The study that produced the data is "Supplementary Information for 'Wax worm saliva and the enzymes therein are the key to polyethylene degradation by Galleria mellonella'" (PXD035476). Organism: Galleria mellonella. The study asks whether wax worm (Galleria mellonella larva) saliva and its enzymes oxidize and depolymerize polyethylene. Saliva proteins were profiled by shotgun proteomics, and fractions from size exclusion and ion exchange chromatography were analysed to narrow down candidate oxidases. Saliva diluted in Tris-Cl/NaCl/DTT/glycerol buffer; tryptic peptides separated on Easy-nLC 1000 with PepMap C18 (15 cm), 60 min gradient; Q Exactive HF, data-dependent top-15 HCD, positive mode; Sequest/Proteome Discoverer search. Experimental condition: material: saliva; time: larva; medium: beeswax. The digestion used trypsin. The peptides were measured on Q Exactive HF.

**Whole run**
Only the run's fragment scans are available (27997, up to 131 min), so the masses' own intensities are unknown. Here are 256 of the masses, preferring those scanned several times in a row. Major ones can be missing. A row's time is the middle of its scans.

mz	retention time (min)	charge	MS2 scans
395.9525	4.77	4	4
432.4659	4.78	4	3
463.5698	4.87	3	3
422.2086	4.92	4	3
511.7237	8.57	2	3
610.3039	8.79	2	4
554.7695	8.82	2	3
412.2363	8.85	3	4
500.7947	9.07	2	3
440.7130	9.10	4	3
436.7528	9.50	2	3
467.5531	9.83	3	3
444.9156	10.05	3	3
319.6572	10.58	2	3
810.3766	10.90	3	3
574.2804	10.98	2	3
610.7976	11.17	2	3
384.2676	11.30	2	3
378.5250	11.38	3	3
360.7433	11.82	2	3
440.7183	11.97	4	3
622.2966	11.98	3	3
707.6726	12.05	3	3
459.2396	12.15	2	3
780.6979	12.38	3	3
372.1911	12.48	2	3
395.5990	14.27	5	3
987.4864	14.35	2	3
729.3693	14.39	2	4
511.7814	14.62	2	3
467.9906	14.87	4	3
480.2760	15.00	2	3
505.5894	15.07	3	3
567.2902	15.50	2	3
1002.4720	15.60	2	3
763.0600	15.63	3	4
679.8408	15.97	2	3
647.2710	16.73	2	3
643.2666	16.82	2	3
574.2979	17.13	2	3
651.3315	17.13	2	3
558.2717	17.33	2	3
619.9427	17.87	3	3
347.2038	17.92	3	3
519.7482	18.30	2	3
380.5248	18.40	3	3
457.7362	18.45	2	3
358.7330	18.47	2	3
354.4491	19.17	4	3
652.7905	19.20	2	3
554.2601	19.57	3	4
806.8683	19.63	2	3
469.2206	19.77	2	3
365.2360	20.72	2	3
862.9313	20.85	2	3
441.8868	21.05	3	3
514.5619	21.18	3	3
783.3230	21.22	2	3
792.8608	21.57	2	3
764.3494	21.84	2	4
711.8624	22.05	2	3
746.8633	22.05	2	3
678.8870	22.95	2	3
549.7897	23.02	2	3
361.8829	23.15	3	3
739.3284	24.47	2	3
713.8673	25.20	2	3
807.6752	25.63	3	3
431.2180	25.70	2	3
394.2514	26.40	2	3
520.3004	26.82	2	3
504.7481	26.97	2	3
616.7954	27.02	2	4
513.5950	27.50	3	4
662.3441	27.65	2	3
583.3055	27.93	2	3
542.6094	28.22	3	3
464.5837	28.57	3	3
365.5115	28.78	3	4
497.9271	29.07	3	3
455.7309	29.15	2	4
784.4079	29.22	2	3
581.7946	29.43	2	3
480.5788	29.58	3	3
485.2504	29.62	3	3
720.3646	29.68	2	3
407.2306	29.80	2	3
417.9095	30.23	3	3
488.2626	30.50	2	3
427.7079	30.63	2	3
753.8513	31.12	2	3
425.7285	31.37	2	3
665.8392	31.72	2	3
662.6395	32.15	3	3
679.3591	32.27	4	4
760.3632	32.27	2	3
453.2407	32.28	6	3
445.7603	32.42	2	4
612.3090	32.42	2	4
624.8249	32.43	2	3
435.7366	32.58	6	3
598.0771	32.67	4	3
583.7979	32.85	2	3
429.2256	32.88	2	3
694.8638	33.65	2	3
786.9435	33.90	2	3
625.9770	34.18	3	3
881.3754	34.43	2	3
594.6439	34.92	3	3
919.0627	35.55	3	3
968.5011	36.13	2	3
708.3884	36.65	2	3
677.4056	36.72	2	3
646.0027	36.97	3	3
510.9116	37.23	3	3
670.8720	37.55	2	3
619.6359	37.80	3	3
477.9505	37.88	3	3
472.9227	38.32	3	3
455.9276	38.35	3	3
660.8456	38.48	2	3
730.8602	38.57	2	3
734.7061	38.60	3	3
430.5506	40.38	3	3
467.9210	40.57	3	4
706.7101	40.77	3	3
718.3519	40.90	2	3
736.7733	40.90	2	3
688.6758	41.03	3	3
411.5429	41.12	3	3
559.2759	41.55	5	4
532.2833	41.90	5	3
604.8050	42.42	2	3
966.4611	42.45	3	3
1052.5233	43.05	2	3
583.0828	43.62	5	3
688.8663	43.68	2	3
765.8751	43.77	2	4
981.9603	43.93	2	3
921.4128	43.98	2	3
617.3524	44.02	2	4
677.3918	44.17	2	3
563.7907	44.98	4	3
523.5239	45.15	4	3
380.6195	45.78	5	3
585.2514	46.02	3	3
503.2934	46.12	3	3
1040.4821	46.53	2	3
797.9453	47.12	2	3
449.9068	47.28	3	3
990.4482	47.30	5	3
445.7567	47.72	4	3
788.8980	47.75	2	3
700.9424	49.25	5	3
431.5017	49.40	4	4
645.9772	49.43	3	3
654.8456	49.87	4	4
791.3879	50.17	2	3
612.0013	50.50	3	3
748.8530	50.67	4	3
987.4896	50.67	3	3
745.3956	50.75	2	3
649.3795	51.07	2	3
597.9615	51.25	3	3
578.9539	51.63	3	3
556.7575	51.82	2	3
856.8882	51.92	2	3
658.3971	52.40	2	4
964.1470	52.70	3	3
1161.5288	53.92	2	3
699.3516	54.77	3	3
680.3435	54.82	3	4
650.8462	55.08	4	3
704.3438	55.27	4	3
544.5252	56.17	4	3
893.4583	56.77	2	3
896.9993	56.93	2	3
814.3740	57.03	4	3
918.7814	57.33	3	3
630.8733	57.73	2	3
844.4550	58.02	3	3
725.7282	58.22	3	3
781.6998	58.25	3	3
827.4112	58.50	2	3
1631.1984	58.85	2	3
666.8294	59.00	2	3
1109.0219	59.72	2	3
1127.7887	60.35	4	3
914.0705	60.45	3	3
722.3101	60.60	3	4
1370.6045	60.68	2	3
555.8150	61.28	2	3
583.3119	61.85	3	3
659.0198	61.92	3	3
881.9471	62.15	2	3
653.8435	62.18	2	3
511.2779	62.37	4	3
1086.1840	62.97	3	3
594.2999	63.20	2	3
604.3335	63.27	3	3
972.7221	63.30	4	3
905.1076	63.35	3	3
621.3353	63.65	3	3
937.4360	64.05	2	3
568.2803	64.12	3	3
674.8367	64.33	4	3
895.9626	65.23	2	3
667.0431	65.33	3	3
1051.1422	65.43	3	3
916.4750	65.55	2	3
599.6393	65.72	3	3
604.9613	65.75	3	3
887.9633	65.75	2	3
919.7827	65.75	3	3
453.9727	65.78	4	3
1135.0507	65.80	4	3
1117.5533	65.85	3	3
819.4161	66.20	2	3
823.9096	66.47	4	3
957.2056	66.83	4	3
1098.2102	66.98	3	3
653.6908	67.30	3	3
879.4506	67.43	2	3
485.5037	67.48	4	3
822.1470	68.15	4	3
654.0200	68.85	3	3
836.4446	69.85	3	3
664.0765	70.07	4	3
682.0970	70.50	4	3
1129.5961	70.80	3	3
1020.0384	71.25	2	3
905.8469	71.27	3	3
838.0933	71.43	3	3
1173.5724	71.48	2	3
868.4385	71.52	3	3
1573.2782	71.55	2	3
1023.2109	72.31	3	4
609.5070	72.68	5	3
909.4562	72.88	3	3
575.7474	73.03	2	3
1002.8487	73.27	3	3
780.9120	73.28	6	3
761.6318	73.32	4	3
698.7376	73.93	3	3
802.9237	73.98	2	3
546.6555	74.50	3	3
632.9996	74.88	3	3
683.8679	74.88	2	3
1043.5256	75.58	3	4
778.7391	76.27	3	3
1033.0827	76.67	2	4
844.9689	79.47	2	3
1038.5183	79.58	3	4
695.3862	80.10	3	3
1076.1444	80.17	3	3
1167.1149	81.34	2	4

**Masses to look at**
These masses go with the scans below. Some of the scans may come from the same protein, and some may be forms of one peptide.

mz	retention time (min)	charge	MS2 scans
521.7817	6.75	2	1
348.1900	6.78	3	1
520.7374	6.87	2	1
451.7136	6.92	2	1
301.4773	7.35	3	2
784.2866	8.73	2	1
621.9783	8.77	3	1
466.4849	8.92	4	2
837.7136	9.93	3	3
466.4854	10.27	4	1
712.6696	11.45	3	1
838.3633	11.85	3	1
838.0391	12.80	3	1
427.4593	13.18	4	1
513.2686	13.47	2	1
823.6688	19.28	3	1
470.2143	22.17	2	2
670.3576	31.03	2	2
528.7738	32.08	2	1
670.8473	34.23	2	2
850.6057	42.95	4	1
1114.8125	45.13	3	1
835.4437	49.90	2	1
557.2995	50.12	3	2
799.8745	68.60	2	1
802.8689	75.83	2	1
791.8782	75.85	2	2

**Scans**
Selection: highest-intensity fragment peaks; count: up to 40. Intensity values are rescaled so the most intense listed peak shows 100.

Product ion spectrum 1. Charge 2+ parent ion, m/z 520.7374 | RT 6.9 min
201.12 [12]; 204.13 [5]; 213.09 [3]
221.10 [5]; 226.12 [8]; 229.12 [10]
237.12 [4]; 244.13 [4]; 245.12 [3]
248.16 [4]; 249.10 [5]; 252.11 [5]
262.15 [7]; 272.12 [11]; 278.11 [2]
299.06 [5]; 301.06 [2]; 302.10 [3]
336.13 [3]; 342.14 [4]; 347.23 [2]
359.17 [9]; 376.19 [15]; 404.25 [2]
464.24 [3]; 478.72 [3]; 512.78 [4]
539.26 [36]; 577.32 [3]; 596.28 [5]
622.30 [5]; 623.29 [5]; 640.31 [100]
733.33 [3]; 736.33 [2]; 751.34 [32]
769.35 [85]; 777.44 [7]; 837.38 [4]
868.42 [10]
Peak annotations:
262.15: y2
376.19: y3
539.26: y4
640.31: y5
769.35: y6
868.42: y7
272.12: b3
245.12: y2-NH3
359.17: y3-NH3
622.30: y5-H2O
751.34: y6-H2O
244.13: a3
201.12: internal VE-CO
229.12: internal VE
278.11: internal YN
Rank 1: GDVETYNSR 0.99

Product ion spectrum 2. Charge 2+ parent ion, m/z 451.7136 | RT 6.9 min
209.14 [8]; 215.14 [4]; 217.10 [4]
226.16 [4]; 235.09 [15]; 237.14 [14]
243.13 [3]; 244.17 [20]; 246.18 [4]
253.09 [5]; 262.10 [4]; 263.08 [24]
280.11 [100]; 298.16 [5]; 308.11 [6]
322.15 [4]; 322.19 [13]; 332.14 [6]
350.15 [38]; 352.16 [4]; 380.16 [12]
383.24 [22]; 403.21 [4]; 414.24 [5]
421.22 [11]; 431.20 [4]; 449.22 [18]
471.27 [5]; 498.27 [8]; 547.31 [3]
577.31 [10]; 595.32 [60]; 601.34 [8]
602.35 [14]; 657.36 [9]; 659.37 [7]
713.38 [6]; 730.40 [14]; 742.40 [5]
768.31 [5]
Peak annotations:
246.18: y2
383.24: y3
498.27: y4
595.32: y5
298.16: y5(2+)
742.40: y6
308.11: b2
577.31: y5-H2O
280.11: a2
209.14: internal HV-CO
237.14: internal HV
253.09: internal DH
350.15: internal PDH
352.16: internal DHV
449.22: internal PDHV
Rank 1: C[Carbamidomethyl]FPDHVK 0.99

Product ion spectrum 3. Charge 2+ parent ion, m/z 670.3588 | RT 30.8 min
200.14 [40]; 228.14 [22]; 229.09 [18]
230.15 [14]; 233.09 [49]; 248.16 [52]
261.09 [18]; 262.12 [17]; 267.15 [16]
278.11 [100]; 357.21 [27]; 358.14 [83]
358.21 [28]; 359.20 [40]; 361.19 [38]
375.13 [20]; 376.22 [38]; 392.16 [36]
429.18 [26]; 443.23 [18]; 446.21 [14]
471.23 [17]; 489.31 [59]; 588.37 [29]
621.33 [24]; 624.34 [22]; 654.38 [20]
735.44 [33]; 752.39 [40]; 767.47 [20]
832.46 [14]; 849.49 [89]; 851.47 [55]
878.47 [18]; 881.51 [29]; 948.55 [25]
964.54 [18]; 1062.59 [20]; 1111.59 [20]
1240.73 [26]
Peak annotations:
248.16: y2
376.22: y3
489.31: y4
588.37: y5
735.44: y6
849.49: y7
948.55: y8
1062.59: y9
278.11: b2
392.16: b3
230.15: y2-H2O
358.21: y3-H2O
359.20: y3-NH3
832.46: y7-NH3
261.09: b2-NH3
375.13: b3-NH3
229.09: internal NN
262.12: internal NF
361.19: internal VNF
Rank 1: YNNVNFVIQTK 0.99

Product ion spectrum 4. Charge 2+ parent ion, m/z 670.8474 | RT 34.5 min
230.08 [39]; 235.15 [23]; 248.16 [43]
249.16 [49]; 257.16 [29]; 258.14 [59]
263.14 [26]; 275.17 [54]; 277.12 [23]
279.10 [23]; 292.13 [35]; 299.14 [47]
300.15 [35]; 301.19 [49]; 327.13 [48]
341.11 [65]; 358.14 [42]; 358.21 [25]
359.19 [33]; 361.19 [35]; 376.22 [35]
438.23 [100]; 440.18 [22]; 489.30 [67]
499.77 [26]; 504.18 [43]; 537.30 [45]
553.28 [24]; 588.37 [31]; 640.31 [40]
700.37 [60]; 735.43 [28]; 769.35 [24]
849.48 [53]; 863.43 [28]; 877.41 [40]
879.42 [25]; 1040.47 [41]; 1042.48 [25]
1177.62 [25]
Compared with scan 3, this peptide measures about 0.98 Da heavier. Recurring here: that scan's y2, y3, y4, y5, y6 and y7. Shifted by that mass: that scan's b2 to 279.10.
Peak annotations:
248.16: y2
376.22: y3
489.30: y4
588.37: y5
735.43: y6
849.48: y7
1177.62: y10
279.10: b2
358.21: y3-H2O
359.19: y3-NH3
361.19: internal VNF
Rank 1: YN[Deamidated]NVNFVIQTK 0.99

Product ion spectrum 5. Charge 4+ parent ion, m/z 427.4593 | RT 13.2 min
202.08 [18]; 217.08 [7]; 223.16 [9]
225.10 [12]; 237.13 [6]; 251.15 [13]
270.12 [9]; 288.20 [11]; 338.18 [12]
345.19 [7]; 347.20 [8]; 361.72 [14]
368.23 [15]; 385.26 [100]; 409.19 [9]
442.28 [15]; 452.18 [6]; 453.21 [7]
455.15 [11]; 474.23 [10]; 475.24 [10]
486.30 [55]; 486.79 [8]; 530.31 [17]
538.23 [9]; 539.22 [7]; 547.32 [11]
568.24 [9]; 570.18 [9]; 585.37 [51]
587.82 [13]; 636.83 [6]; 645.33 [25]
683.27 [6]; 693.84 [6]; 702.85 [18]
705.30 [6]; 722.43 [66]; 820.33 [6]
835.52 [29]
Peak annotations:
288.20: y2
385.26: y3
486.30: y4
585.37: y5
722.43: y6
361.72: y6(2+)
835.52: y7
486.79: y8(2+)
530.31: y9(2+)
587.82: y10(2+)
645.33: y11(2+)
702.85: y12(2+)
202.08: b2
368.23: y3-NH3
693.84: y12-H2O(2+)
217.08: internal TD
223.16: internal HL-CO
225.10: internal SH
237.13: internal HV
251.15: internal HL
338.18: internal SHL
453.21: internal DSHL
455.15: internal DDSH
475.24: internal SHLH
Rank 1: SNTDDDSHLHVTPIR 0.99

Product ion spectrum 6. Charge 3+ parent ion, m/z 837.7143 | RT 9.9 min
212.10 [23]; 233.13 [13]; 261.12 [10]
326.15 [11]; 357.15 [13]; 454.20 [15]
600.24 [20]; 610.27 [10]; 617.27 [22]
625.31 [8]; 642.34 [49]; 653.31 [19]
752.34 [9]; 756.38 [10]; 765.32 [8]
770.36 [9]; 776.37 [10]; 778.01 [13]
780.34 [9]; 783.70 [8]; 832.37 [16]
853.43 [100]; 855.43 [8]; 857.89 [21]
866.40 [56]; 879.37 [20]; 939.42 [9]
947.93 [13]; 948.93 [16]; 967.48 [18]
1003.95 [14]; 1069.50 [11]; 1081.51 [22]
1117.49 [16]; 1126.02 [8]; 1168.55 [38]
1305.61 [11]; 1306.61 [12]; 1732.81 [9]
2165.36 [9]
Peak annotations:
642.34: y5
756.38: y6
853.43: y7
967.48: y8
1081.51: y9
1168.55: y10
1305.61: y11
653.31: y11(2+)
866.40: y15(2+)
947.93: y16(2+)
1126.02: y19(2+)
261.12: b2
617.27: b5
780.34: b6
625.31: y5-NH3
752.34: y13-NH3(2+)
857.89: y15-NH3(2+)
939.42: y16-NH3(2+)
1117.49: y19-NH3(2+)
357.15: b3-H2O
600.24: b5-NH3
233.13: a2
212.10: internal PN
326.15: internal PNN
454.20: internal PNNQ
1306.61: y11+i
Rank 1: YPNNQYPNSQHSNNPNPNQQR 0.99

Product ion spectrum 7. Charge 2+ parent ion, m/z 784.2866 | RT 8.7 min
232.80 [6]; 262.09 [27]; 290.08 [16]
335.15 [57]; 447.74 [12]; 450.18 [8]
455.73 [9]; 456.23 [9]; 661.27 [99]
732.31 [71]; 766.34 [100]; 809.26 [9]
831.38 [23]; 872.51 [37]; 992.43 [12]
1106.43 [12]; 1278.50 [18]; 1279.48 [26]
Peak annotations:
335.15: y2
450.18: y3
661.27: y5
732.31: y6
831.38: y7
1106.43: y9
1278.50: y11
290.08: b2
262.09: a2
Rank 1: C[Carbamidomethyl]EN[Deamidated]GDC[Carbamidomethyl]VAPNDC[Carbamidomethyl]R 0.90

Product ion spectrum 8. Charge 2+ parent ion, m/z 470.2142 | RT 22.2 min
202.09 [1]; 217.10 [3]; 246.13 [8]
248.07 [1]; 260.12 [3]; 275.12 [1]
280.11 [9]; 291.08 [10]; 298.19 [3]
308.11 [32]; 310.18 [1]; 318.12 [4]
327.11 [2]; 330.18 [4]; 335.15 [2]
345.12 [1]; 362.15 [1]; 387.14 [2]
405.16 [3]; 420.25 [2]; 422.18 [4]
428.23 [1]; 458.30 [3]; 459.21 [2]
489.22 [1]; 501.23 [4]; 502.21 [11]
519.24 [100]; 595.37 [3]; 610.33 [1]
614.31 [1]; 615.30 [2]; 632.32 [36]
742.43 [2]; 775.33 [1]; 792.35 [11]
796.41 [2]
Peak annotations:
335.15: y2
422.18: y3
519.24: y4
260.12: y4(2+)
632.32: y5
792.35: y6
308.11: b2
318.12: y2-NH3
405.16: y3-NH3
501.23: y4-H2O
502.21: y4-NH3
614.31: y5-H2O
615.30: y5-NH3
775.33: y6-NH3
280.11: a2
248.07: internal SC[Carbamidomethyl]
327.11: internal PSC[Carbamidomethyl]-H2O
345.12: internal PSC[Carbamidomethyl]
Rank 1: FC[Carbamidomethyl]IPSC[Carbamidomethyl]R 0.99

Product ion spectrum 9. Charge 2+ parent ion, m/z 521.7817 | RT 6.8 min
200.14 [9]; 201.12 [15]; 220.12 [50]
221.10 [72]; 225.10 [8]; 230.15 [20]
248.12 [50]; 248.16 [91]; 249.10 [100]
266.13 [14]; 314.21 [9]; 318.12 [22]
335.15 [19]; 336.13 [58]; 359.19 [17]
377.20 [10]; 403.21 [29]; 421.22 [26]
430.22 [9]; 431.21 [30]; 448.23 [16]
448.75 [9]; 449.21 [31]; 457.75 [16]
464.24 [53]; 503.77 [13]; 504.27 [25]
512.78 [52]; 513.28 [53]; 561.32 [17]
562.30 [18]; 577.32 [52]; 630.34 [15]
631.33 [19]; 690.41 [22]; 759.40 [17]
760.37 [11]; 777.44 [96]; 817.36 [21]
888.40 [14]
Peak annotations:
248.16: y2
377.20: y3
464.24: y4
577.32: y5
690.41: y6
777.44: y7
457.75: y8(2+)
266.13: b2
230.15: y2-H2O
359.19: y3-H2O
448.75: y8-H2O(2+)
248.12: b2-H2O
249.10: b2-NH3
335.15: b3-H2O
336.13: b3-NH3
448.23: b4-H2O
449.21: b4-NH3
561.32: b5-H2O
562.30: b5-NH3
512.78: parent-H2O(2+)
201.12: internal SI
225.10: internal HS
314.21: internal SIL
513.28: parent-H2O(2+)+i
Rank 1: QHSILSETK 0.99

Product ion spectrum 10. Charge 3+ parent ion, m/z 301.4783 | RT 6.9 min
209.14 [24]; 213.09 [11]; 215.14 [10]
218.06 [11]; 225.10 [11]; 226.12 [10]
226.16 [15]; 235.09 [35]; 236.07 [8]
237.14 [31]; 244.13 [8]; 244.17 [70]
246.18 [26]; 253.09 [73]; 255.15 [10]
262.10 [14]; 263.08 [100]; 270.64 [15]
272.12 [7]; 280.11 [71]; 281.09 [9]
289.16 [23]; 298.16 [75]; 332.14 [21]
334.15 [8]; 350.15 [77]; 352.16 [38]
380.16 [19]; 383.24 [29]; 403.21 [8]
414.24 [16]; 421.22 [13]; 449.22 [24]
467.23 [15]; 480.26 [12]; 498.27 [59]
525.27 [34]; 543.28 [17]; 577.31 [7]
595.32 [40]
The same neutral mass as scan 2, in a different charge state and at about the same time. Recurring here: scan 2's y2, y3, y4, y5 and y5(2+).
Peak annotations:
246.18: y2
383.24: y3
498.27: y4
595.32: y5
298.16: y5(2+)
480.26: y4-H2O
577.31: y5-H2O
289.16: y5-H2O(2+)
280.11: a2
350.15: internal PDH
352.16: internal DHV
449.22: internal PDHV
Rank 1: C[Carbamidomethyl]FPDHVK 0.99

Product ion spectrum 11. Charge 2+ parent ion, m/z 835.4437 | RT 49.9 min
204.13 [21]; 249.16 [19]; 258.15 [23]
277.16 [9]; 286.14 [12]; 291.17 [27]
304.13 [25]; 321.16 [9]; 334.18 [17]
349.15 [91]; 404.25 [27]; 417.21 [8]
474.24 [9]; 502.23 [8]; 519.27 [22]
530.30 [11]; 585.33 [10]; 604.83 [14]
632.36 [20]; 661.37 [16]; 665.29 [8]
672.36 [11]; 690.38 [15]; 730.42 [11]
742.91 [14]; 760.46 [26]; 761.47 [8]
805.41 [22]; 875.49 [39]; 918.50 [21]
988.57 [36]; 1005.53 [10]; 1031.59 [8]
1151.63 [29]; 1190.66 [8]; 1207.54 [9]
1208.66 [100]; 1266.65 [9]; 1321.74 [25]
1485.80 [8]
Peak annotations:
204.13: y2
291.17: y3
404.25: y4
519.27: y5
632.36: y6
760.46: y7
875.49: y8
988.57: y9
1208.66: y11
604.83: y11(2+)
1321.74: y12
661.37: y12(2+)
742.91: y13(2+)
349.15: b3
1266.65: b11
1190.66: y11-H2O
502.23: b5-NH3
665.29: b6-NH3
321.16: a3
249.16: internal YL-CO
258.15: internal LSG
277.16: internal YL
334.18: internal YLG
Rank 1: ANYLGYIDKLDLSGK 0.99

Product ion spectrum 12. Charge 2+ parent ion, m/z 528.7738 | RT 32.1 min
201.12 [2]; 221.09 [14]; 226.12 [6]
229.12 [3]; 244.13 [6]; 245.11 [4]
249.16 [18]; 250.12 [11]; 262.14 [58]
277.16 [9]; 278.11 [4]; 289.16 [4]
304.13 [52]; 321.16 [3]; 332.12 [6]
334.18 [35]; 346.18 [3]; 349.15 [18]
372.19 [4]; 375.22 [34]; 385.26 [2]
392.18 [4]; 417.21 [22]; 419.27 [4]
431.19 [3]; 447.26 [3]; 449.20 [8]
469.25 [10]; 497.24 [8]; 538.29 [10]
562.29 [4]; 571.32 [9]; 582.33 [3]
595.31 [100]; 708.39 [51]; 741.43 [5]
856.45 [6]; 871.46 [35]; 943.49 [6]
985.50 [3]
Against scan 11, this peptide measures about 613.34 Da lighter. Shared peaks include scan 11's b3. Moved by the same mass: scan 11's y8 to 262.14 (y2 here), y9 to 375.22 (y3 here), y11 to 595.31 (y5 here), y12 to 708.39 (y6 here).
Peak annotations:
262.14: y2
375.22: y3
538.29: y4
595.31: y5
708.39: y6
871.46: y7
985.50: y8
349.15: b3
244.13: y2-H2O
245.11: y2-NH3
289.16: y5-H2O(2+)
332.12: b3-NH3
321.16: a3
201.12: internal ID-CO
221.09: internal GY
229.12: internal ID
249.16: internal YL-CO
250.12: internal NY-CO
277.16: internal YL
278.11: internal NY
334.18: internal YLG
392.18: internal YID
447.26: internal LGYI
449.20: internal GYID
497.24: internal YLGY
Rank 1: ANYLGYIDK 0.99

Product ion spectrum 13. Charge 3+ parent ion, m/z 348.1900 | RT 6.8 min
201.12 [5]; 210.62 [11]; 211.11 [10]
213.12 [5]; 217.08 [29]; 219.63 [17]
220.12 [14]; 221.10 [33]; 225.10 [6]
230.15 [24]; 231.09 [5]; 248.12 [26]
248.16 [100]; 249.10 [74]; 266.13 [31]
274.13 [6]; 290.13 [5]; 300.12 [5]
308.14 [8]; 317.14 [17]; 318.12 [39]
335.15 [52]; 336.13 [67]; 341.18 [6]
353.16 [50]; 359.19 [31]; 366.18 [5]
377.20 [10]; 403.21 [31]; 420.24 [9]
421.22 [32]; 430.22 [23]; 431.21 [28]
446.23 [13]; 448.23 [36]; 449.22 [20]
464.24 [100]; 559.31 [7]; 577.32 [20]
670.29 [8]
The same neutral mass as scan 9, at another charge and at about the same time. The peaks in common include scan 9's b2, y2, y3, y4 and y5.
Peak annotations:
248.16: y2
377.20: y3
464.24: y4
577.32: y5
266.13: b2
353.16: b3
230.15: y2-H2O
359.19: y3-H2O
446.23: y4-H2O
559.31: y5-H2O
248.12: b2-H2O
249.10: b2-NH3
335.15: b3-H2O
336.13: b3-NH3
448.23: b4-H2O
449.22: b4-NH3
201.12: internal SI
217.08: internal SE
225.10: internal HS
Rank 1: QHSILSETK 0.99

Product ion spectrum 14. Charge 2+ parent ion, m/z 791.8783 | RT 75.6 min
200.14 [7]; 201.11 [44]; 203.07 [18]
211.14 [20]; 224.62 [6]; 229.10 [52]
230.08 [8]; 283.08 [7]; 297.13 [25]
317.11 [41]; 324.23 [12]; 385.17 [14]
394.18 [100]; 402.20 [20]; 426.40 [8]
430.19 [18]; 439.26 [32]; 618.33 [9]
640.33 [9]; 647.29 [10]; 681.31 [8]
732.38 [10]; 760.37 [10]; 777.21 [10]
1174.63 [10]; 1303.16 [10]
Peak annotations:
297.13: y2
394.18: y3
203.07: b2
317.11: b3
430.19: b4
640.33: b6
402.20: a4
201.11: internal PM-CO
211.14: internal LP
229.10: internal PM
230.08: internal DN
324.23: internal LPL
439.26: internal PLID
Rank 1: SDNLPLIDTGYPMF 0.90

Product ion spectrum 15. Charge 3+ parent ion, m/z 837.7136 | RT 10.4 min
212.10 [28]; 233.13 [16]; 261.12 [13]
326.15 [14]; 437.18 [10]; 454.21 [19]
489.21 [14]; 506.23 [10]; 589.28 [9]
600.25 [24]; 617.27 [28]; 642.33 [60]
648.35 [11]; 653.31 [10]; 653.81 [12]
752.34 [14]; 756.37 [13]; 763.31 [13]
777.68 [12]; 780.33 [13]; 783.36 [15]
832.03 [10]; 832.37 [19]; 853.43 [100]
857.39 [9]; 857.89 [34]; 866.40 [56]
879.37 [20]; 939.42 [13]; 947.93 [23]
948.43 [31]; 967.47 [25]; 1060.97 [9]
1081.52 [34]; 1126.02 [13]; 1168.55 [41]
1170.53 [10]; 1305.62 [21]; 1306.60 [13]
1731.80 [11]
The same precursor as scan 6. The peaks in common include scan 6's y8, y9, y10, y11, y11(2+), y15(2+), y16(2+) and y19(2+).
Peak annotations:
642.33: y5
756.37: y6
853.43: y7
967.47: y8
1081.52: y9
1168.55: y10
1305.62: y11
653.31: y11(2+)
1731.80: y15
866.40: y15(2+)
947.93: y16(2+)
1126.02: y19(2+)
783.36: y20(3+)
261.12: b2
489.21: b4
617.27: b5
780.33: b6
752.34: y13-NH3(2+)
857.39: y15-H2O(2+)
857.89: y15-NH3(2+)
939.42: y16-NH3(2+)
600.25: b5-NH3
763.31: b6-NH3
233.13: a2
589.28: a5
832.03: parent-NH3(3+)
212.10: internal PN
326.15: internal PNN
454.21: internal PNNQ
653.81: y11(2+)+i
832.37: parent-NH3(3+)+i
948.43: y16(2+)+i
Rank 1: YPNNQYPNSQHSNNPNPNQQR 0.99

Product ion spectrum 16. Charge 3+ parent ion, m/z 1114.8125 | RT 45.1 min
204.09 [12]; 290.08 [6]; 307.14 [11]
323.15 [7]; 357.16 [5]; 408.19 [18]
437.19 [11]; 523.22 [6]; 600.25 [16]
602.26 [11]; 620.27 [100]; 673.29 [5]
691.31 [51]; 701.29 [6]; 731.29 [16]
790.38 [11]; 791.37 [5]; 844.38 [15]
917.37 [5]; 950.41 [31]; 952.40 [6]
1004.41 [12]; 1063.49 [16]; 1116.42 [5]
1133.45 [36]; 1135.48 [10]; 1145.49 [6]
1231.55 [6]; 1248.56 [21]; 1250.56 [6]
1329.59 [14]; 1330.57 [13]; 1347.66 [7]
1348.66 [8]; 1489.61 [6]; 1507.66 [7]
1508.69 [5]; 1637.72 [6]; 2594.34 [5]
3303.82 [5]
Peak annotations:
307.14: y2
408.19: y3
523.22: y4
620.27: y5
691.31: y6
790.38: y7
950.41: y8
1063.49: y9
1248.56: y11
1507.66: y13
323.15: b3
437.19: b4
600.25: b5
731.29: b6
844.38: b7
1004.41: b8
1133.45: b9
1489.61: b12
917.37: b15(2+)
602.26: y5-H2O
673.29: y6-H2O
1231.55: y11-NH3
1116.42: b9-NH3
290.08: internal C[Carbamidomethyl]E
357.16: internal PVC[Carbamidomethyl]
701.29: internal PVC[Carbamidomethyl]TNE
Rank 1: NAHNYMLC[Carbamidomethyl]EPVC[Carbamidomethyl]TNEC[Carbamidomethyl]VNALC[Carbamidomethyl]VAPDTC[Carbamidomethyl]K as its M+2 isotope 0.99

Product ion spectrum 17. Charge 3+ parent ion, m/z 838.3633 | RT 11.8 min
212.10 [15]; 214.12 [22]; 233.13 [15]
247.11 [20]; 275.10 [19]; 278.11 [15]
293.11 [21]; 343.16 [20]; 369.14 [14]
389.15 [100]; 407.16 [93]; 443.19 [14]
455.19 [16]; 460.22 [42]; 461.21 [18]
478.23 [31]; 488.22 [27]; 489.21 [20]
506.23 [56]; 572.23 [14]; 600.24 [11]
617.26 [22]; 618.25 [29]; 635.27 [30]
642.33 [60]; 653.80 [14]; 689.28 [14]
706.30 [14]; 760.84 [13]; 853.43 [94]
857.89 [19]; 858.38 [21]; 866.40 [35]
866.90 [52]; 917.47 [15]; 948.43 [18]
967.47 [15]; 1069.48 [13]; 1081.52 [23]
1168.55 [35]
Peak annotations:
642.33: y5
853.43: y7
967.47: y8
1081.52: y9
1168.55: y10
760.84: y13(2+)
866.90: y15(2+)
948.43: y16(2+)
1069.48: y18(2+)
618.25: b5
857.89: y15-H2O(2+)
858.38: y15-NH3(2+)
600.24: b5-H2O
233.13: a2
455.19: internal PN[Deamidated]NQ
Rank 1: YPN[Deamidated]NQYPN[Deamidated]SQHSNNPNPNQQR 0.50; or YPNNQYPN[Deamidated]SQHSNNPNPNQQR as its M+1 isotope 0.20; or YPNN[Deamidated]QYPN[Deamidated]SQHSNNPNPNQQR 0.05; or YPNNQ[Deamidated]YPN[Deamidated]SQHSNNPNPNQQR 0.05

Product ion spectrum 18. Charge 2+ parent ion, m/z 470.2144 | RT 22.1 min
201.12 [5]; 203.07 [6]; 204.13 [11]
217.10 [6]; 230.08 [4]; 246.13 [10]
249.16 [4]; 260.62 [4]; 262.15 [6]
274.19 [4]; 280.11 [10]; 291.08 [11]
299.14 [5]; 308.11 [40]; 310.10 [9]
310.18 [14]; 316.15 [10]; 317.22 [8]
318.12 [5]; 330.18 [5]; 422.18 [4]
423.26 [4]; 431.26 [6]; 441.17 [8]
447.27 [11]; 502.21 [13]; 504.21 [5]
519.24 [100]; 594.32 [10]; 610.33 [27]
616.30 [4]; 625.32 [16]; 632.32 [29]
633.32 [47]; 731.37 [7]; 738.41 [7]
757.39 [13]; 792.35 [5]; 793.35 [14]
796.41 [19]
Same precursor as scan 8 and at about the same time. Recurring here: that scan's b2, y3, y4, y5 and y6.
Peak annotations:
422.18: y3
519.24: y4
632.32: y5
792.35: y6
308.11: b2
318.12: y2-NH3
502.21: y4-NH3
280.11: a2
Rank 1: FC[Carbamidomethyl]IPSC[Carbamidomethyl]R 0.98

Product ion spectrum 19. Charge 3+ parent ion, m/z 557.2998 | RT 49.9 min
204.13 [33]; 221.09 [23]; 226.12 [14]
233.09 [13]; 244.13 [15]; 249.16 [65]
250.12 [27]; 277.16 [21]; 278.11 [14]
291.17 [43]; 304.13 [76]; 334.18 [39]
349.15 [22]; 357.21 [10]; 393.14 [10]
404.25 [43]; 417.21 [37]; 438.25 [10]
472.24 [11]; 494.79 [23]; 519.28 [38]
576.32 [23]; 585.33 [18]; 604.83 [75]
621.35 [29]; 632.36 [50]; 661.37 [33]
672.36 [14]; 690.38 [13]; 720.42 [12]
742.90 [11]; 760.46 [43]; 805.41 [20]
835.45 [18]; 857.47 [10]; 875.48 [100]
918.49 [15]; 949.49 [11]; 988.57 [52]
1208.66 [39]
Same neutral mass as scan 11, at another charge and at about the same time. Recurring here: scan 11's y6, y7, y8, y9, y11, y11(2+), y12(2+) and y13(2+).
Peak annotations:
204.13: y2
291.17: y3
404.25: y4
519.28: y5
632.36: y6
760.46: y7
875.48: y8
438.25: y8(2+)
988.57: y9
494.79: y9(2+)
576.32: y10(2+)
1208.66: y11
604.83: y11(2+)
661.37: y12(2+)
742.90: y13(2+)
349.15: b3
857.47: y8-H2O
835.45: parent(2+)
221.09: internal GY
244.13: internal DK
249.16: internal YL-CO
250.12: internal NY-CO
277.16: internal YL
278.11: internal NY
334.18: internal YLG
357.21: internal IDK
472.24: internal DKLD
Rank 1: ANYLGYIDKLDLSGK 0.99

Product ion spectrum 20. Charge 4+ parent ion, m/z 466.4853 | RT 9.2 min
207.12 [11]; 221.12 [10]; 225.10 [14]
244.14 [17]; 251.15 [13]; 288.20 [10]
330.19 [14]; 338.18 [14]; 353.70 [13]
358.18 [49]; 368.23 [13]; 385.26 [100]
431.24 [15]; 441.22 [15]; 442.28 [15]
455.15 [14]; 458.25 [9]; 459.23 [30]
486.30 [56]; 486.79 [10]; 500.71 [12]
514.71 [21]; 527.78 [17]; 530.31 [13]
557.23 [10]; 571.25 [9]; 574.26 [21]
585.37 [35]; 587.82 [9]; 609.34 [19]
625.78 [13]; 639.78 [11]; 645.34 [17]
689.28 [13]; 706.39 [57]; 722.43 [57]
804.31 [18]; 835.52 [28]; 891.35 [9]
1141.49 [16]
Against scan 5, the neutral mass is about 156.10 Da heavier. Shared peaks include scan 5's y4, y5, y6, y7, y8(2+), y9(2+), y10(2+) and y11(2+). Moved by the same mass: that scan's b2 to 358.18 (b3 here).
Peak annotations:
288.20: y2
385.26: y3
486.30: y4
585.37: y5
722.43: y6
835.52: y7
486.79: y8(2+)
530.31: y9(2+)
587.82: y10(2+)
645.34: y11(2+)
244.14: b2
358.18: b3
459.23: b4
574.26: b5
689.28: b6
804.31: b7
891.35: b8
514.71: b9(2+)
1141.49: b10
571.25: b10(2+)
639.78: b11(2+)
368.23: y3-NH3
441.22: b4-H2O
221.12: b4-H2O(2+)
557.23: b5-NH3
330.19: a3
431.24: a4
225.10: internal SH
251.15: internal HL
338.18: internal SHL
455.15: internal DDSH
Rank 1: RSNTDDDSHLHVTPIR 0.99

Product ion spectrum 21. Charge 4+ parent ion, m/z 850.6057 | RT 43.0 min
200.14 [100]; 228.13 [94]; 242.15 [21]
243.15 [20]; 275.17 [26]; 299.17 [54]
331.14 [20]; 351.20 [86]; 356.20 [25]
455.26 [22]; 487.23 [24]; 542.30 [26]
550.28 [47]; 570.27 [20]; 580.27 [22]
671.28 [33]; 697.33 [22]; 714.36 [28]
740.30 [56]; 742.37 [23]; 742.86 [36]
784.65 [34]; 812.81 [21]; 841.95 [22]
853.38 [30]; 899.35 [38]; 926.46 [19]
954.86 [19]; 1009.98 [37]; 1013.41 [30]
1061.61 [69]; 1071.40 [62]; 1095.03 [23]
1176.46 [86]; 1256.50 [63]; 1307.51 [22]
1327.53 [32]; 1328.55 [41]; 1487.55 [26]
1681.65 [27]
Peak annotations:
351.20: y3
580.27: y5
740.30: y6
853.38: y7
1013.41: y8
1256.50: y11
1327.53: y12
1487.55: y13
812.81: y14(2+)
1681.65: y15
1071.40: y19(2+)
1176.46: y21(2+)
784.65: y21(3+)
228.13: b2
299.17: b3
356.20: b4
455.26: b5
714.36: b7
697.33: b7-NH3
200.14: a2
242.15: internal LAG
331.14: internal C[Carbamidomethyl]VA
671.28: internal PIGC[Carbamidomethyl]QN[Deamidated]
Rank 1: NLAGVC[Carbamidomethyl]VATC[Carbamidomethyl]PIGC[Carbamidomethyl]QN[Deamidated]GHC[Carbamidomethyl]AGGEC[Carbamidomethyl]IC[Carbamidomethyl]NDGFK as its M+2 isotope 0.85

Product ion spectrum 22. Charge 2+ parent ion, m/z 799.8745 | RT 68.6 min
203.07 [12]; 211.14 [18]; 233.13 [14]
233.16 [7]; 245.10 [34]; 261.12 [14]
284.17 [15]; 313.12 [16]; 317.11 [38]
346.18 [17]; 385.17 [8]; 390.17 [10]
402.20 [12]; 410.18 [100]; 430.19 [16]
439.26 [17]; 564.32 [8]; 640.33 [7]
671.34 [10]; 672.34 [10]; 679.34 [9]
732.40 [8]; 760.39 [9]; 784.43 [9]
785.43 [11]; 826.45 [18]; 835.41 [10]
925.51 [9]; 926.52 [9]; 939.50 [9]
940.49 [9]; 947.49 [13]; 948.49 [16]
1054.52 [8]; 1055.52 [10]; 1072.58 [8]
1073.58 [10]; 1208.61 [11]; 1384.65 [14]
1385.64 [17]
Against scan 14, the neutral mass is about 15.99 Da heavier. Shared peaks include scan 14's b2, b3, b4 and b6. Shifted by that mass: that scan's y2 to 313.12, y3 to 410.18.
Peak annotations:
313.12: y2
410.18: y3
203.07: b2
317.11: b3
430.19: b4
640.33: b6
346.18: y3-CH4SO
402.20: a4
439.26: internal PLID
Rank 1: SDNLPLIDTGYPM[Oxidation]F 0.90

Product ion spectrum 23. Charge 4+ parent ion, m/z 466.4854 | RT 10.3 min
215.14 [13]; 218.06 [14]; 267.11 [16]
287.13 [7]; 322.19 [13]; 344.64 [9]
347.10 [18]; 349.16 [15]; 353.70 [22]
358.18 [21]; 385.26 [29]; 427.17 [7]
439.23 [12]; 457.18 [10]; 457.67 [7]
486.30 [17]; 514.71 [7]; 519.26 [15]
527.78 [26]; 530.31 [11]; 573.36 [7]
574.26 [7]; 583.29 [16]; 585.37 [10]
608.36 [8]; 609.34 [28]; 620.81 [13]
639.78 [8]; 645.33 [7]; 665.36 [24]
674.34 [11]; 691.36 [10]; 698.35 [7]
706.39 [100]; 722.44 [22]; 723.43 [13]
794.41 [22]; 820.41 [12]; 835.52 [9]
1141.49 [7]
The same precursor as scan 20. Shared peaks include that scan's b10, b11(2+), y3, y4, y5, y7, y9(2+) and y11(2+).
Peak annotations:
385.26: y3
486.30: y4
585.37: y5
835.52: y7
530.31: y9(2+)
645.33: y11(2+)
358.18: b3
574.26: b5
514.71: b9(2+)
1141.49: b10
639.78: b11(2+)
Rank 1: RSNTDDDSHLHVTPIR 0.99

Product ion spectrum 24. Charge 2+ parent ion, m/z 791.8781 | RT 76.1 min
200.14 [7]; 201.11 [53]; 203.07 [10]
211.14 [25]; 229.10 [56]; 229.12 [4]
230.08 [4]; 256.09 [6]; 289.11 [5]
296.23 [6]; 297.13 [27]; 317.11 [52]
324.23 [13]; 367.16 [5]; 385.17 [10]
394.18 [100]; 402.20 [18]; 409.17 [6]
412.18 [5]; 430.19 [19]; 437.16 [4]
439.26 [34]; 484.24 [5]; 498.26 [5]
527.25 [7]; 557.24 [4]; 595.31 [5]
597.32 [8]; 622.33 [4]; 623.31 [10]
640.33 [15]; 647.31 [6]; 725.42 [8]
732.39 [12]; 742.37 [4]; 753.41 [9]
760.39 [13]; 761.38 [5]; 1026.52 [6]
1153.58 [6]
Same precursor as scan 14. Shared peaks include that scan's b2, b3, b4, b6, y2 and y3.
Peak annotations:
297.13: y2
394.18: y3
557.24: y4
1153.58: y10
203.07: b2
317.11: b3
430.19: b4
527.25: b5
640.33: b6
753.41: b7
1026.52: b10
412.18: b4-H2O
622.33: b6-H2O
623.31: b6-NH3
289.11: a3
402.20: a4
725.42: a7
201.11: internal PM-CO
211.14: internal LP
229.10: internal PM
229.12: internal ID
230.08: internal DN
324.23: internal LPL
437.16: internal DTGY
439.26: internal PLID
597.32: internal PLIDTG
Rank 1: SDNLPLIDTGYPMF 0.99

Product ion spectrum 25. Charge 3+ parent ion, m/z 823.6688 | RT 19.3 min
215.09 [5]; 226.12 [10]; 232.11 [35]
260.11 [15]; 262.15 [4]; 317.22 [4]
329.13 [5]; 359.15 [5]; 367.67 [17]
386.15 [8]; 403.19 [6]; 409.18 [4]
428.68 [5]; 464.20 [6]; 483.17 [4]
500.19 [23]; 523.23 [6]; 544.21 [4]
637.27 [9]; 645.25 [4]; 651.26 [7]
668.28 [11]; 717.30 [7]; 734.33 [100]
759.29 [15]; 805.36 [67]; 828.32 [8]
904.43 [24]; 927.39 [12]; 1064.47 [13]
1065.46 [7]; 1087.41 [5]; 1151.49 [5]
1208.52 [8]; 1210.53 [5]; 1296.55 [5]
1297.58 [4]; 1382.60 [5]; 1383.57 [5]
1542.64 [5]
Peak annotations:
262.15: y2
523.23: y4
637.27: y5
734.33: y6
367.67: y6(2+)
805.36: y7
403.19: y7(2+)
904.43: y8
1064.47: y9
1151.49: y10
1208.52: y11
1382.60: y13
1542.64: y14
260.11: b2
645.25: b5
759.29: b6
927.39: b8
1087.41: b9
717.30: y6-NH3
359.15: y6-NH3(2+)
232.11: a2
226.12: internal PQ
329.13: internal PAC[Carbamidomethyl]
386.15: internal PQC[Carbamidomethyl]
500.19: internal PQC[Carbamidomethyl]N
668.28: internal PQC[Carbamidomethyl]NPA
Rank 1: C[Carbamidomethyl]VPQC[Carbamidomethyl]NPAC[Carbamidomethyl]SSGSC[Carbamidomethyl]VAPNTC[Carbamidomethyl]SR 0.99

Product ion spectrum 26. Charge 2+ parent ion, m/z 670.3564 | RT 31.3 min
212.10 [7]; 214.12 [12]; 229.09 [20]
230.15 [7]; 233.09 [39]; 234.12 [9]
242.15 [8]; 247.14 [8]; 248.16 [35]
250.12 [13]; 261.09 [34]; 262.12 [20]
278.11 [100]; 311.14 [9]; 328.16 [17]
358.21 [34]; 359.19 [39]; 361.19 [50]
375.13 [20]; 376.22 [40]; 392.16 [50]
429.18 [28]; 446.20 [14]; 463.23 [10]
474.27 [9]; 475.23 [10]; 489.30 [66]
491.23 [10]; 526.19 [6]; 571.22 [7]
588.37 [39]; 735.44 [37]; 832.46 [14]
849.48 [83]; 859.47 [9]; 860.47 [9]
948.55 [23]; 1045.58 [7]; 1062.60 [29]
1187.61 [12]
Same precursor as scan 3. Shared peaks include scan 3's y2, y3, y4, y5, y6, y7, y8 and y9.
Peak annotations:
248.16: y2
376.22: y3
489.30: y4
588.37: y5
735.44: y6
849.48: y7
948.55: y8
1062.60: y9
278.11: b2
392.16: b3
491.23: b4
230.15: y2-H2O
358.21: y3-H2O
359.19: y3-NH3
832.46: y7-NH3
261.09: b2-NH3
375.13: b3-NH3
250.12: a2
463.23: a4
214.12: internal NV
229.09: internal NN
234.12: internal NF-CO
242.15: internal IQ
247.14: internal FV
262.12: internal NF
328.16: internal NNV
361.19: internal VNF
474.27: internal NFVI
475.23: internal NVNF
Rank 1: YNNVNFVIQTK 0.99

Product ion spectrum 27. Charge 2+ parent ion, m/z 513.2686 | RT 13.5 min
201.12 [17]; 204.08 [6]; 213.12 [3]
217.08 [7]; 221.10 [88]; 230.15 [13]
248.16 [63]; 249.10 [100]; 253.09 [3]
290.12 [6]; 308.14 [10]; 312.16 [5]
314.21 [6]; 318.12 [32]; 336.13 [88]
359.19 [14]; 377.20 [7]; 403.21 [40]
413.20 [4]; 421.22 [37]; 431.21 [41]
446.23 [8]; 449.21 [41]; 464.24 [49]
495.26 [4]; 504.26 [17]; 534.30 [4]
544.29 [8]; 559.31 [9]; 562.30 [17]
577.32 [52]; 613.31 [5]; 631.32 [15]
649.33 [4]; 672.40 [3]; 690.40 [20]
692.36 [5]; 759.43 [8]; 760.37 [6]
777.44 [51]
Against scan 13, the neutral mass is about 17.03 Da lighter. Shared peaks include that scan's y2, y3, y4 and y5. Moved by the same mass: scan 13's b2 to 249.10, b3 to 336.13.
Peak annotations:
248.16: y2
377.20: y3
464.24: y4
577.32: y5
690.40: y6
777.44: y7
249.10: b2
336.13: b3
449.21: b4
562.30: b5
649.33: b6
230.15: y2-H2O
359.19: y3-H2O
446.23: y4-H2O
559.31: y5-H2O
672.40: y6-H2O
759.43: y7-H2O
318.12: b3-H2O
431.21: b4-H2O
544.29: b5-H2O
631.32: b6-H2O
221.10: a2
308.14: a3
421.22: a4
534.30: a5
504.26: parent-H2O(2+)
201.12: internal SI
217.08: internal SE
314.21: internal SIL
Rank 1: [Gln->pyro-Glu]-QHSILSETK 0.99

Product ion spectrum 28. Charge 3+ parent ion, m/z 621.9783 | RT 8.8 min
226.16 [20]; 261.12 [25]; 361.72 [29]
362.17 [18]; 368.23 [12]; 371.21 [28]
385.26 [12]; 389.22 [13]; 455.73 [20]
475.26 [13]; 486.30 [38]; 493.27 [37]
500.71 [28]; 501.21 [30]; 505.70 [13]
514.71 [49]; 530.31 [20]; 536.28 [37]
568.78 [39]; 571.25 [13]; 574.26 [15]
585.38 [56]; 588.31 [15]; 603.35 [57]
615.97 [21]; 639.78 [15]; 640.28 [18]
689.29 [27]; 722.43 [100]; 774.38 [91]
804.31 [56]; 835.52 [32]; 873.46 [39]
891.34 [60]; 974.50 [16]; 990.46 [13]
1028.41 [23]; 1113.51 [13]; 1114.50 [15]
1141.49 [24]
Peak annotations:
385.26: y3
486.30: y4
585.38: y5
722.43: y6
361.72: y6(2+)
835.52: y7
530.31: y9(2+)
574.26: b5
689.29: b6
804.31: b7
891.34: b8
1028.41: b9
514.71: b9(2+)
1141.49: b10
571.25: b10(2+)
639.78: b11(2+)
368.23: y3-NH3
505.70: b9-H2O(2+)
615.97: parent-NH3(3+)
640.28: b11(2+)+i
Rank 1: RSNTDDDSHLHVTPIR as its M+1 isotope 0.99

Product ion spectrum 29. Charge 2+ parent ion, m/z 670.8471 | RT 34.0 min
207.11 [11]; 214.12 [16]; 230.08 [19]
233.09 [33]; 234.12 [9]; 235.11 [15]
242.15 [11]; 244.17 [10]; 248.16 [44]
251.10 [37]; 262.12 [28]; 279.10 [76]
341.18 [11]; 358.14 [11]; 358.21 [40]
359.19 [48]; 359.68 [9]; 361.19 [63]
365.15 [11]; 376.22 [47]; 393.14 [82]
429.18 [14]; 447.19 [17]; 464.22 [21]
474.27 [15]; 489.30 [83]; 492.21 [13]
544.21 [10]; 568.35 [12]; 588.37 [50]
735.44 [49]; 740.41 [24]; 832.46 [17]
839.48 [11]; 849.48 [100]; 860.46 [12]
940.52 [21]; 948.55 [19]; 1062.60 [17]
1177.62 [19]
The same precursor as scan 4. The peaks in common include scan 4's b2, y2, y3, y4, y5, y6, y7 and y10.
Peak annotations:
248.16: y2
376.22: y3
489.30: y4
588.37: y5
735.44: y6
849.48: y7
948.55: y8
1062.60: y9
1177.62: y10
279.10: b2
393.14: b3
492.21: b4
358.21: y3-H2O
359.19: y3-NH3
832.46: y7-NH3
251.10: a2
365.15: a3
464.22: a4
214.12: internal NV
230.08: internal N[Deamidated]N
234.12: internal NF-CO
242.15: internal IQ
262.12: internal NF
361.19: internal VNF
474.27: internal NFVI
Rank 1: YN[Deamidated]NVNFVIQTK 0.99

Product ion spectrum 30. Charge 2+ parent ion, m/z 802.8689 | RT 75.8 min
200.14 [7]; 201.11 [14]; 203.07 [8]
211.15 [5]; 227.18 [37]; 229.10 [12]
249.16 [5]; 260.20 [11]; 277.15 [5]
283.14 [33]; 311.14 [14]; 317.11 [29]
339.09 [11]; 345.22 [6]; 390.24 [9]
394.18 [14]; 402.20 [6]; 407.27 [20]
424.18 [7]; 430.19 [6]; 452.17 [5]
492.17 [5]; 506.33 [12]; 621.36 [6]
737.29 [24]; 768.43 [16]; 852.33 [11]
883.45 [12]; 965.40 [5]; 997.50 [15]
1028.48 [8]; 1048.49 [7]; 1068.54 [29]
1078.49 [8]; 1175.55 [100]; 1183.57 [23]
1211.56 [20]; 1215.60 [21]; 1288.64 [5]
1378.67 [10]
Against scan 14, this peptide measures about 21.98 Da heavier. Recurring here: scan 14's b2, b3, b4 and y3.
Peak annotations:
394.18: y3
852.33: y7
965.40: y8
1078.49: y9
1175.55: y10
1288.64: y11
203.07: b2
317.11: b3
430.19: b4
1048.49: b10
1211.56: b11
1183.57: a11
Rank 1: SDNLPLIDTGYPMF, carrying a sodium ion in place of a proton (+21.982 Da) at an undetermined site 0.90

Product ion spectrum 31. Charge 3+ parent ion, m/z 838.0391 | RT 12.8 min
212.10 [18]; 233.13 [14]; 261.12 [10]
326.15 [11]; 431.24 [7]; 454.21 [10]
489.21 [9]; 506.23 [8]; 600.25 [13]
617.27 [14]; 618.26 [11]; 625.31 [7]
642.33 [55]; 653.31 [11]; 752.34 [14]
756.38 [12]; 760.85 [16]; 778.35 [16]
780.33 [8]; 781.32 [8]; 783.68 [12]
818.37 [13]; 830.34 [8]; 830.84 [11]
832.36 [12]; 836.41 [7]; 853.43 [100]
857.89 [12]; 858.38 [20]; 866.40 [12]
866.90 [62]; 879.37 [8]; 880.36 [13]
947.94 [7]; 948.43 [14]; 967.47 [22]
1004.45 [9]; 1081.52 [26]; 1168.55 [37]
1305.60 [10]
Compared with scan 6, this peptide measures about 0.97 Da heavier. Recurring here: scan 6's y5, y6, y7, y8, y9, y10, y11 and y11(2+). Shifted by that mass, divided by the ion's charge: that scan's y15(2+) to 866.90, y16(2+) to 948.43.
Peak annotations:
431.24: y3
642.33: y5
756.38: y6
853.43: y7
967.47: y8
1081.52: y9
1168.55: y10
1305.60: y11
653.31: y11(2+)
760.85: y13(2+)
818.37: y14(2+)
866.90: y15(2+)
948.43: y16(2+)
783.68: y20(3+)
261.12: b2
489.21: b4
617.27: b5
780.33: b6
830.34: b14(2+)
625.31: y5-NH3
836.41: y7-NH3
752.34: y13-NH3(2+)
857.89: y15-H2O(2+)
858.38: y15-NH3(2+)
600.25: b5-NH3
233.13: a2
832.36: parent-NH3(3+)
212.10: internal PN
326.15: internal PNN
454.21: internal PNNQ
830.84: b14(2+)+i
Rank 1: YPNNQYPN[Deamidated]SQHSNNPNPNQQR 0.95

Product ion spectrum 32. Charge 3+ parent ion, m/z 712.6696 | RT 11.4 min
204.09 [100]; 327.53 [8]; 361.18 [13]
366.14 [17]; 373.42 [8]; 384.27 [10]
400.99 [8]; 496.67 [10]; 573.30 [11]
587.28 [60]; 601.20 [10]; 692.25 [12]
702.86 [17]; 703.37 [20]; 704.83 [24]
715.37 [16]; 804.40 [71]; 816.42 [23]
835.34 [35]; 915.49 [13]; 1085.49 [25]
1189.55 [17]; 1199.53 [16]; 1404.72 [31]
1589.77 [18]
Peak annotations: nothing assigned
Rank 1: unassigned

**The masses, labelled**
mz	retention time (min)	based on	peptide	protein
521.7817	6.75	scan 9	QHSILSETK	Endoribonuclease CG2145-like (A0A6J1WSG1)
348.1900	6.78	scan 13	QHSILSETK	Endoribonuclease CG2145-like (A0A6J1WSG1)
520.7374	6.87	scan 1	GDVETYNSR	EGF-like domain-containing protein (A0A6J3C0D9)
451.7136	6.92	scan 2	C[Carbamidomethyl]FPDHVK	EGF-like domain-containing protein (A0A6J3C0D9)
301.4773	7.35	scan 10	C[Carbamidomethyl]FPDHVK	EGF-like domain-containing protein (A0A6J3C0D9)
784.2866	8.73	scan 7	C[Carbamidomethyl]EN[Deamidated]GDC[Carbamidomethyl]VAPNDC[Carbamidomethyl]R	EGF-like domain-containing protein (A0A6J3C0D9)
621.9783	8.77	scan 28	RSNTDDDSHLHVTPIR as its M+1 isotope	EGF-like domain-containing protein (A0A6J3C0D9)
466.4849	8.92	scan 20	RSNTDDDSHLHVTPIR	EGF-like domain-containing protein (A0A6J3C0D9)
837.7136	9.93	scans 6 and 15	YPNNQYPNSQHSNNPNPNQQR	EGF-like domain-containing protein (A0A6J3C0D9)
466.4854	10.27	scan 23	RSNTDDDSHLHVTPIR	EGF-like domain-containing protein (A0A6J3C0D9)
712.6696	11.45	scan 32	no label	-
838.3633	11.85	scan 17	YPN[Deamidated]NQYPN[Deamidated]SQHSNNPNPNQQR (modification uncertain)	EGF-like domain-containing protein (A0A6J3C0D9)
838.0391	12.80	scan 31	YPNNQYPN[Deamidated]SQHSNNPNPNQQR	EGF-like domain-containing protein (A0A6J3C0D9)
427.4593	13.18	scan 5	SNTDDDSHLHVTPIR	EGF-like domain-containing protein (A0A6J3C0D9)
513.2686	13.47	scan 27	[Gln->pyro-Glu]-QHSILSETK	Endoribonuclease CG2145-like (A0A6J1WSG1)
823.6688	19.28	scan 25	C[Carbamidomethyl]VPQC[Carbamidomethyl]NPAC[Carbamidomethyl]SSGSC[Carbamidomethyl]VAPNTC[Carbamidomethyl]SR	EGF-like domain-containing protein (A0A6J3C0D9)
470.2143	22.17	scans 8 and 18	FC[Carbamidomethyl]IPSC[Carbamidomethyl]R	EGF-like domain-containing protein (A0A6J3C0D9)
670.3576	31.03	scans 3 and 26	YNNVNFVIQTK	Endoribonuclease CG2145-like (A0A6J1WSG1)
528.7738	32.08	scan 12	ANYLGYIDK	Endoribonuclease CG2145-like (A0A6J1WSG1)
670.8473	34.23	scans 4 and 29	YN[Deamidated]NVNFVIQTK	Endoribonuclease CG2145-like (A0A6J1WSG1)
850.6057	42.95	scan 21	NLAGVC[Carbamidomethyl]VATC[Carbamidomethyl]PIGC[Carbamidomethyl]QN[Deamidated]GHC[Carbamidomethyl]AGGEC[Carbamidomethyl]IC[Carbamidomethyl]NDGFK as its M+2 isotope	EGF-like domain-containing protein (A0A6J3C0D9)
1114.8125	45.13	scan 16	NAHNYMLC[Carbamidomethyl]EPVC[Carbamidomethyl]TNEC[Carbamidomethyl]VNALC[Carbamidomethyl]VAPDTC[Carbamidomethyl]K as its M+2 isotope	EGF-like domain-containing protein (A0A6J3C0D9)
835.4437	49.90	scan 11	ANYLGYIDKLDLSGK	Endoribonuclease CG2145-like (A0A6J1WSG1)
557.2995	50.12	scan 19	ANYLGYIDKLDLSGK	Endoribonuclease CG2145-like (A0A6J1WSG1)
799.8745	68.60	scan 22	SDNLPLIDTGYPM[Oxidation]F	Endoribonuclease CG2145-like (A0A6J1WSG1)
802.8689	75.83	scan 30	SDNLPLIDTGYPMF + a sodium ion in place of a proton (+21.982 Da) (site open)	Endoribonuclease CG2145-like (A0A6J1WSG1)
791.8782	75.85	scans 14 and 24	SDNLPLIDTGYPMF	Endoribonuclease CG2145-like (A0A6J1WSG1)

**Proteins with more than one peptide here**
- Scans 1, 2, 5, 6, 7, 8, 10, 15, 16, 17, 18, 20, 21, 23, 25, 28 and 31: 10 peptides of EGF-like domain-containing protein (LOC113523011, A0A6J3C0D9). These scans cover residues 105-170, 177-183, 219-231, 244-281, 321-329 and 470-490 of its 706 residues.
- Scans 3, 4, 9, 11, 12, 13, 14, 19, 22, 24, 26, 27, 29 and 30: 5 peptides of Endoribonuclease CG2145-like (LOC113518102, A0A6J1WSG1). These scans cover residues 258-272, 278-286, 322-332 and 336-349 of its 349 residues.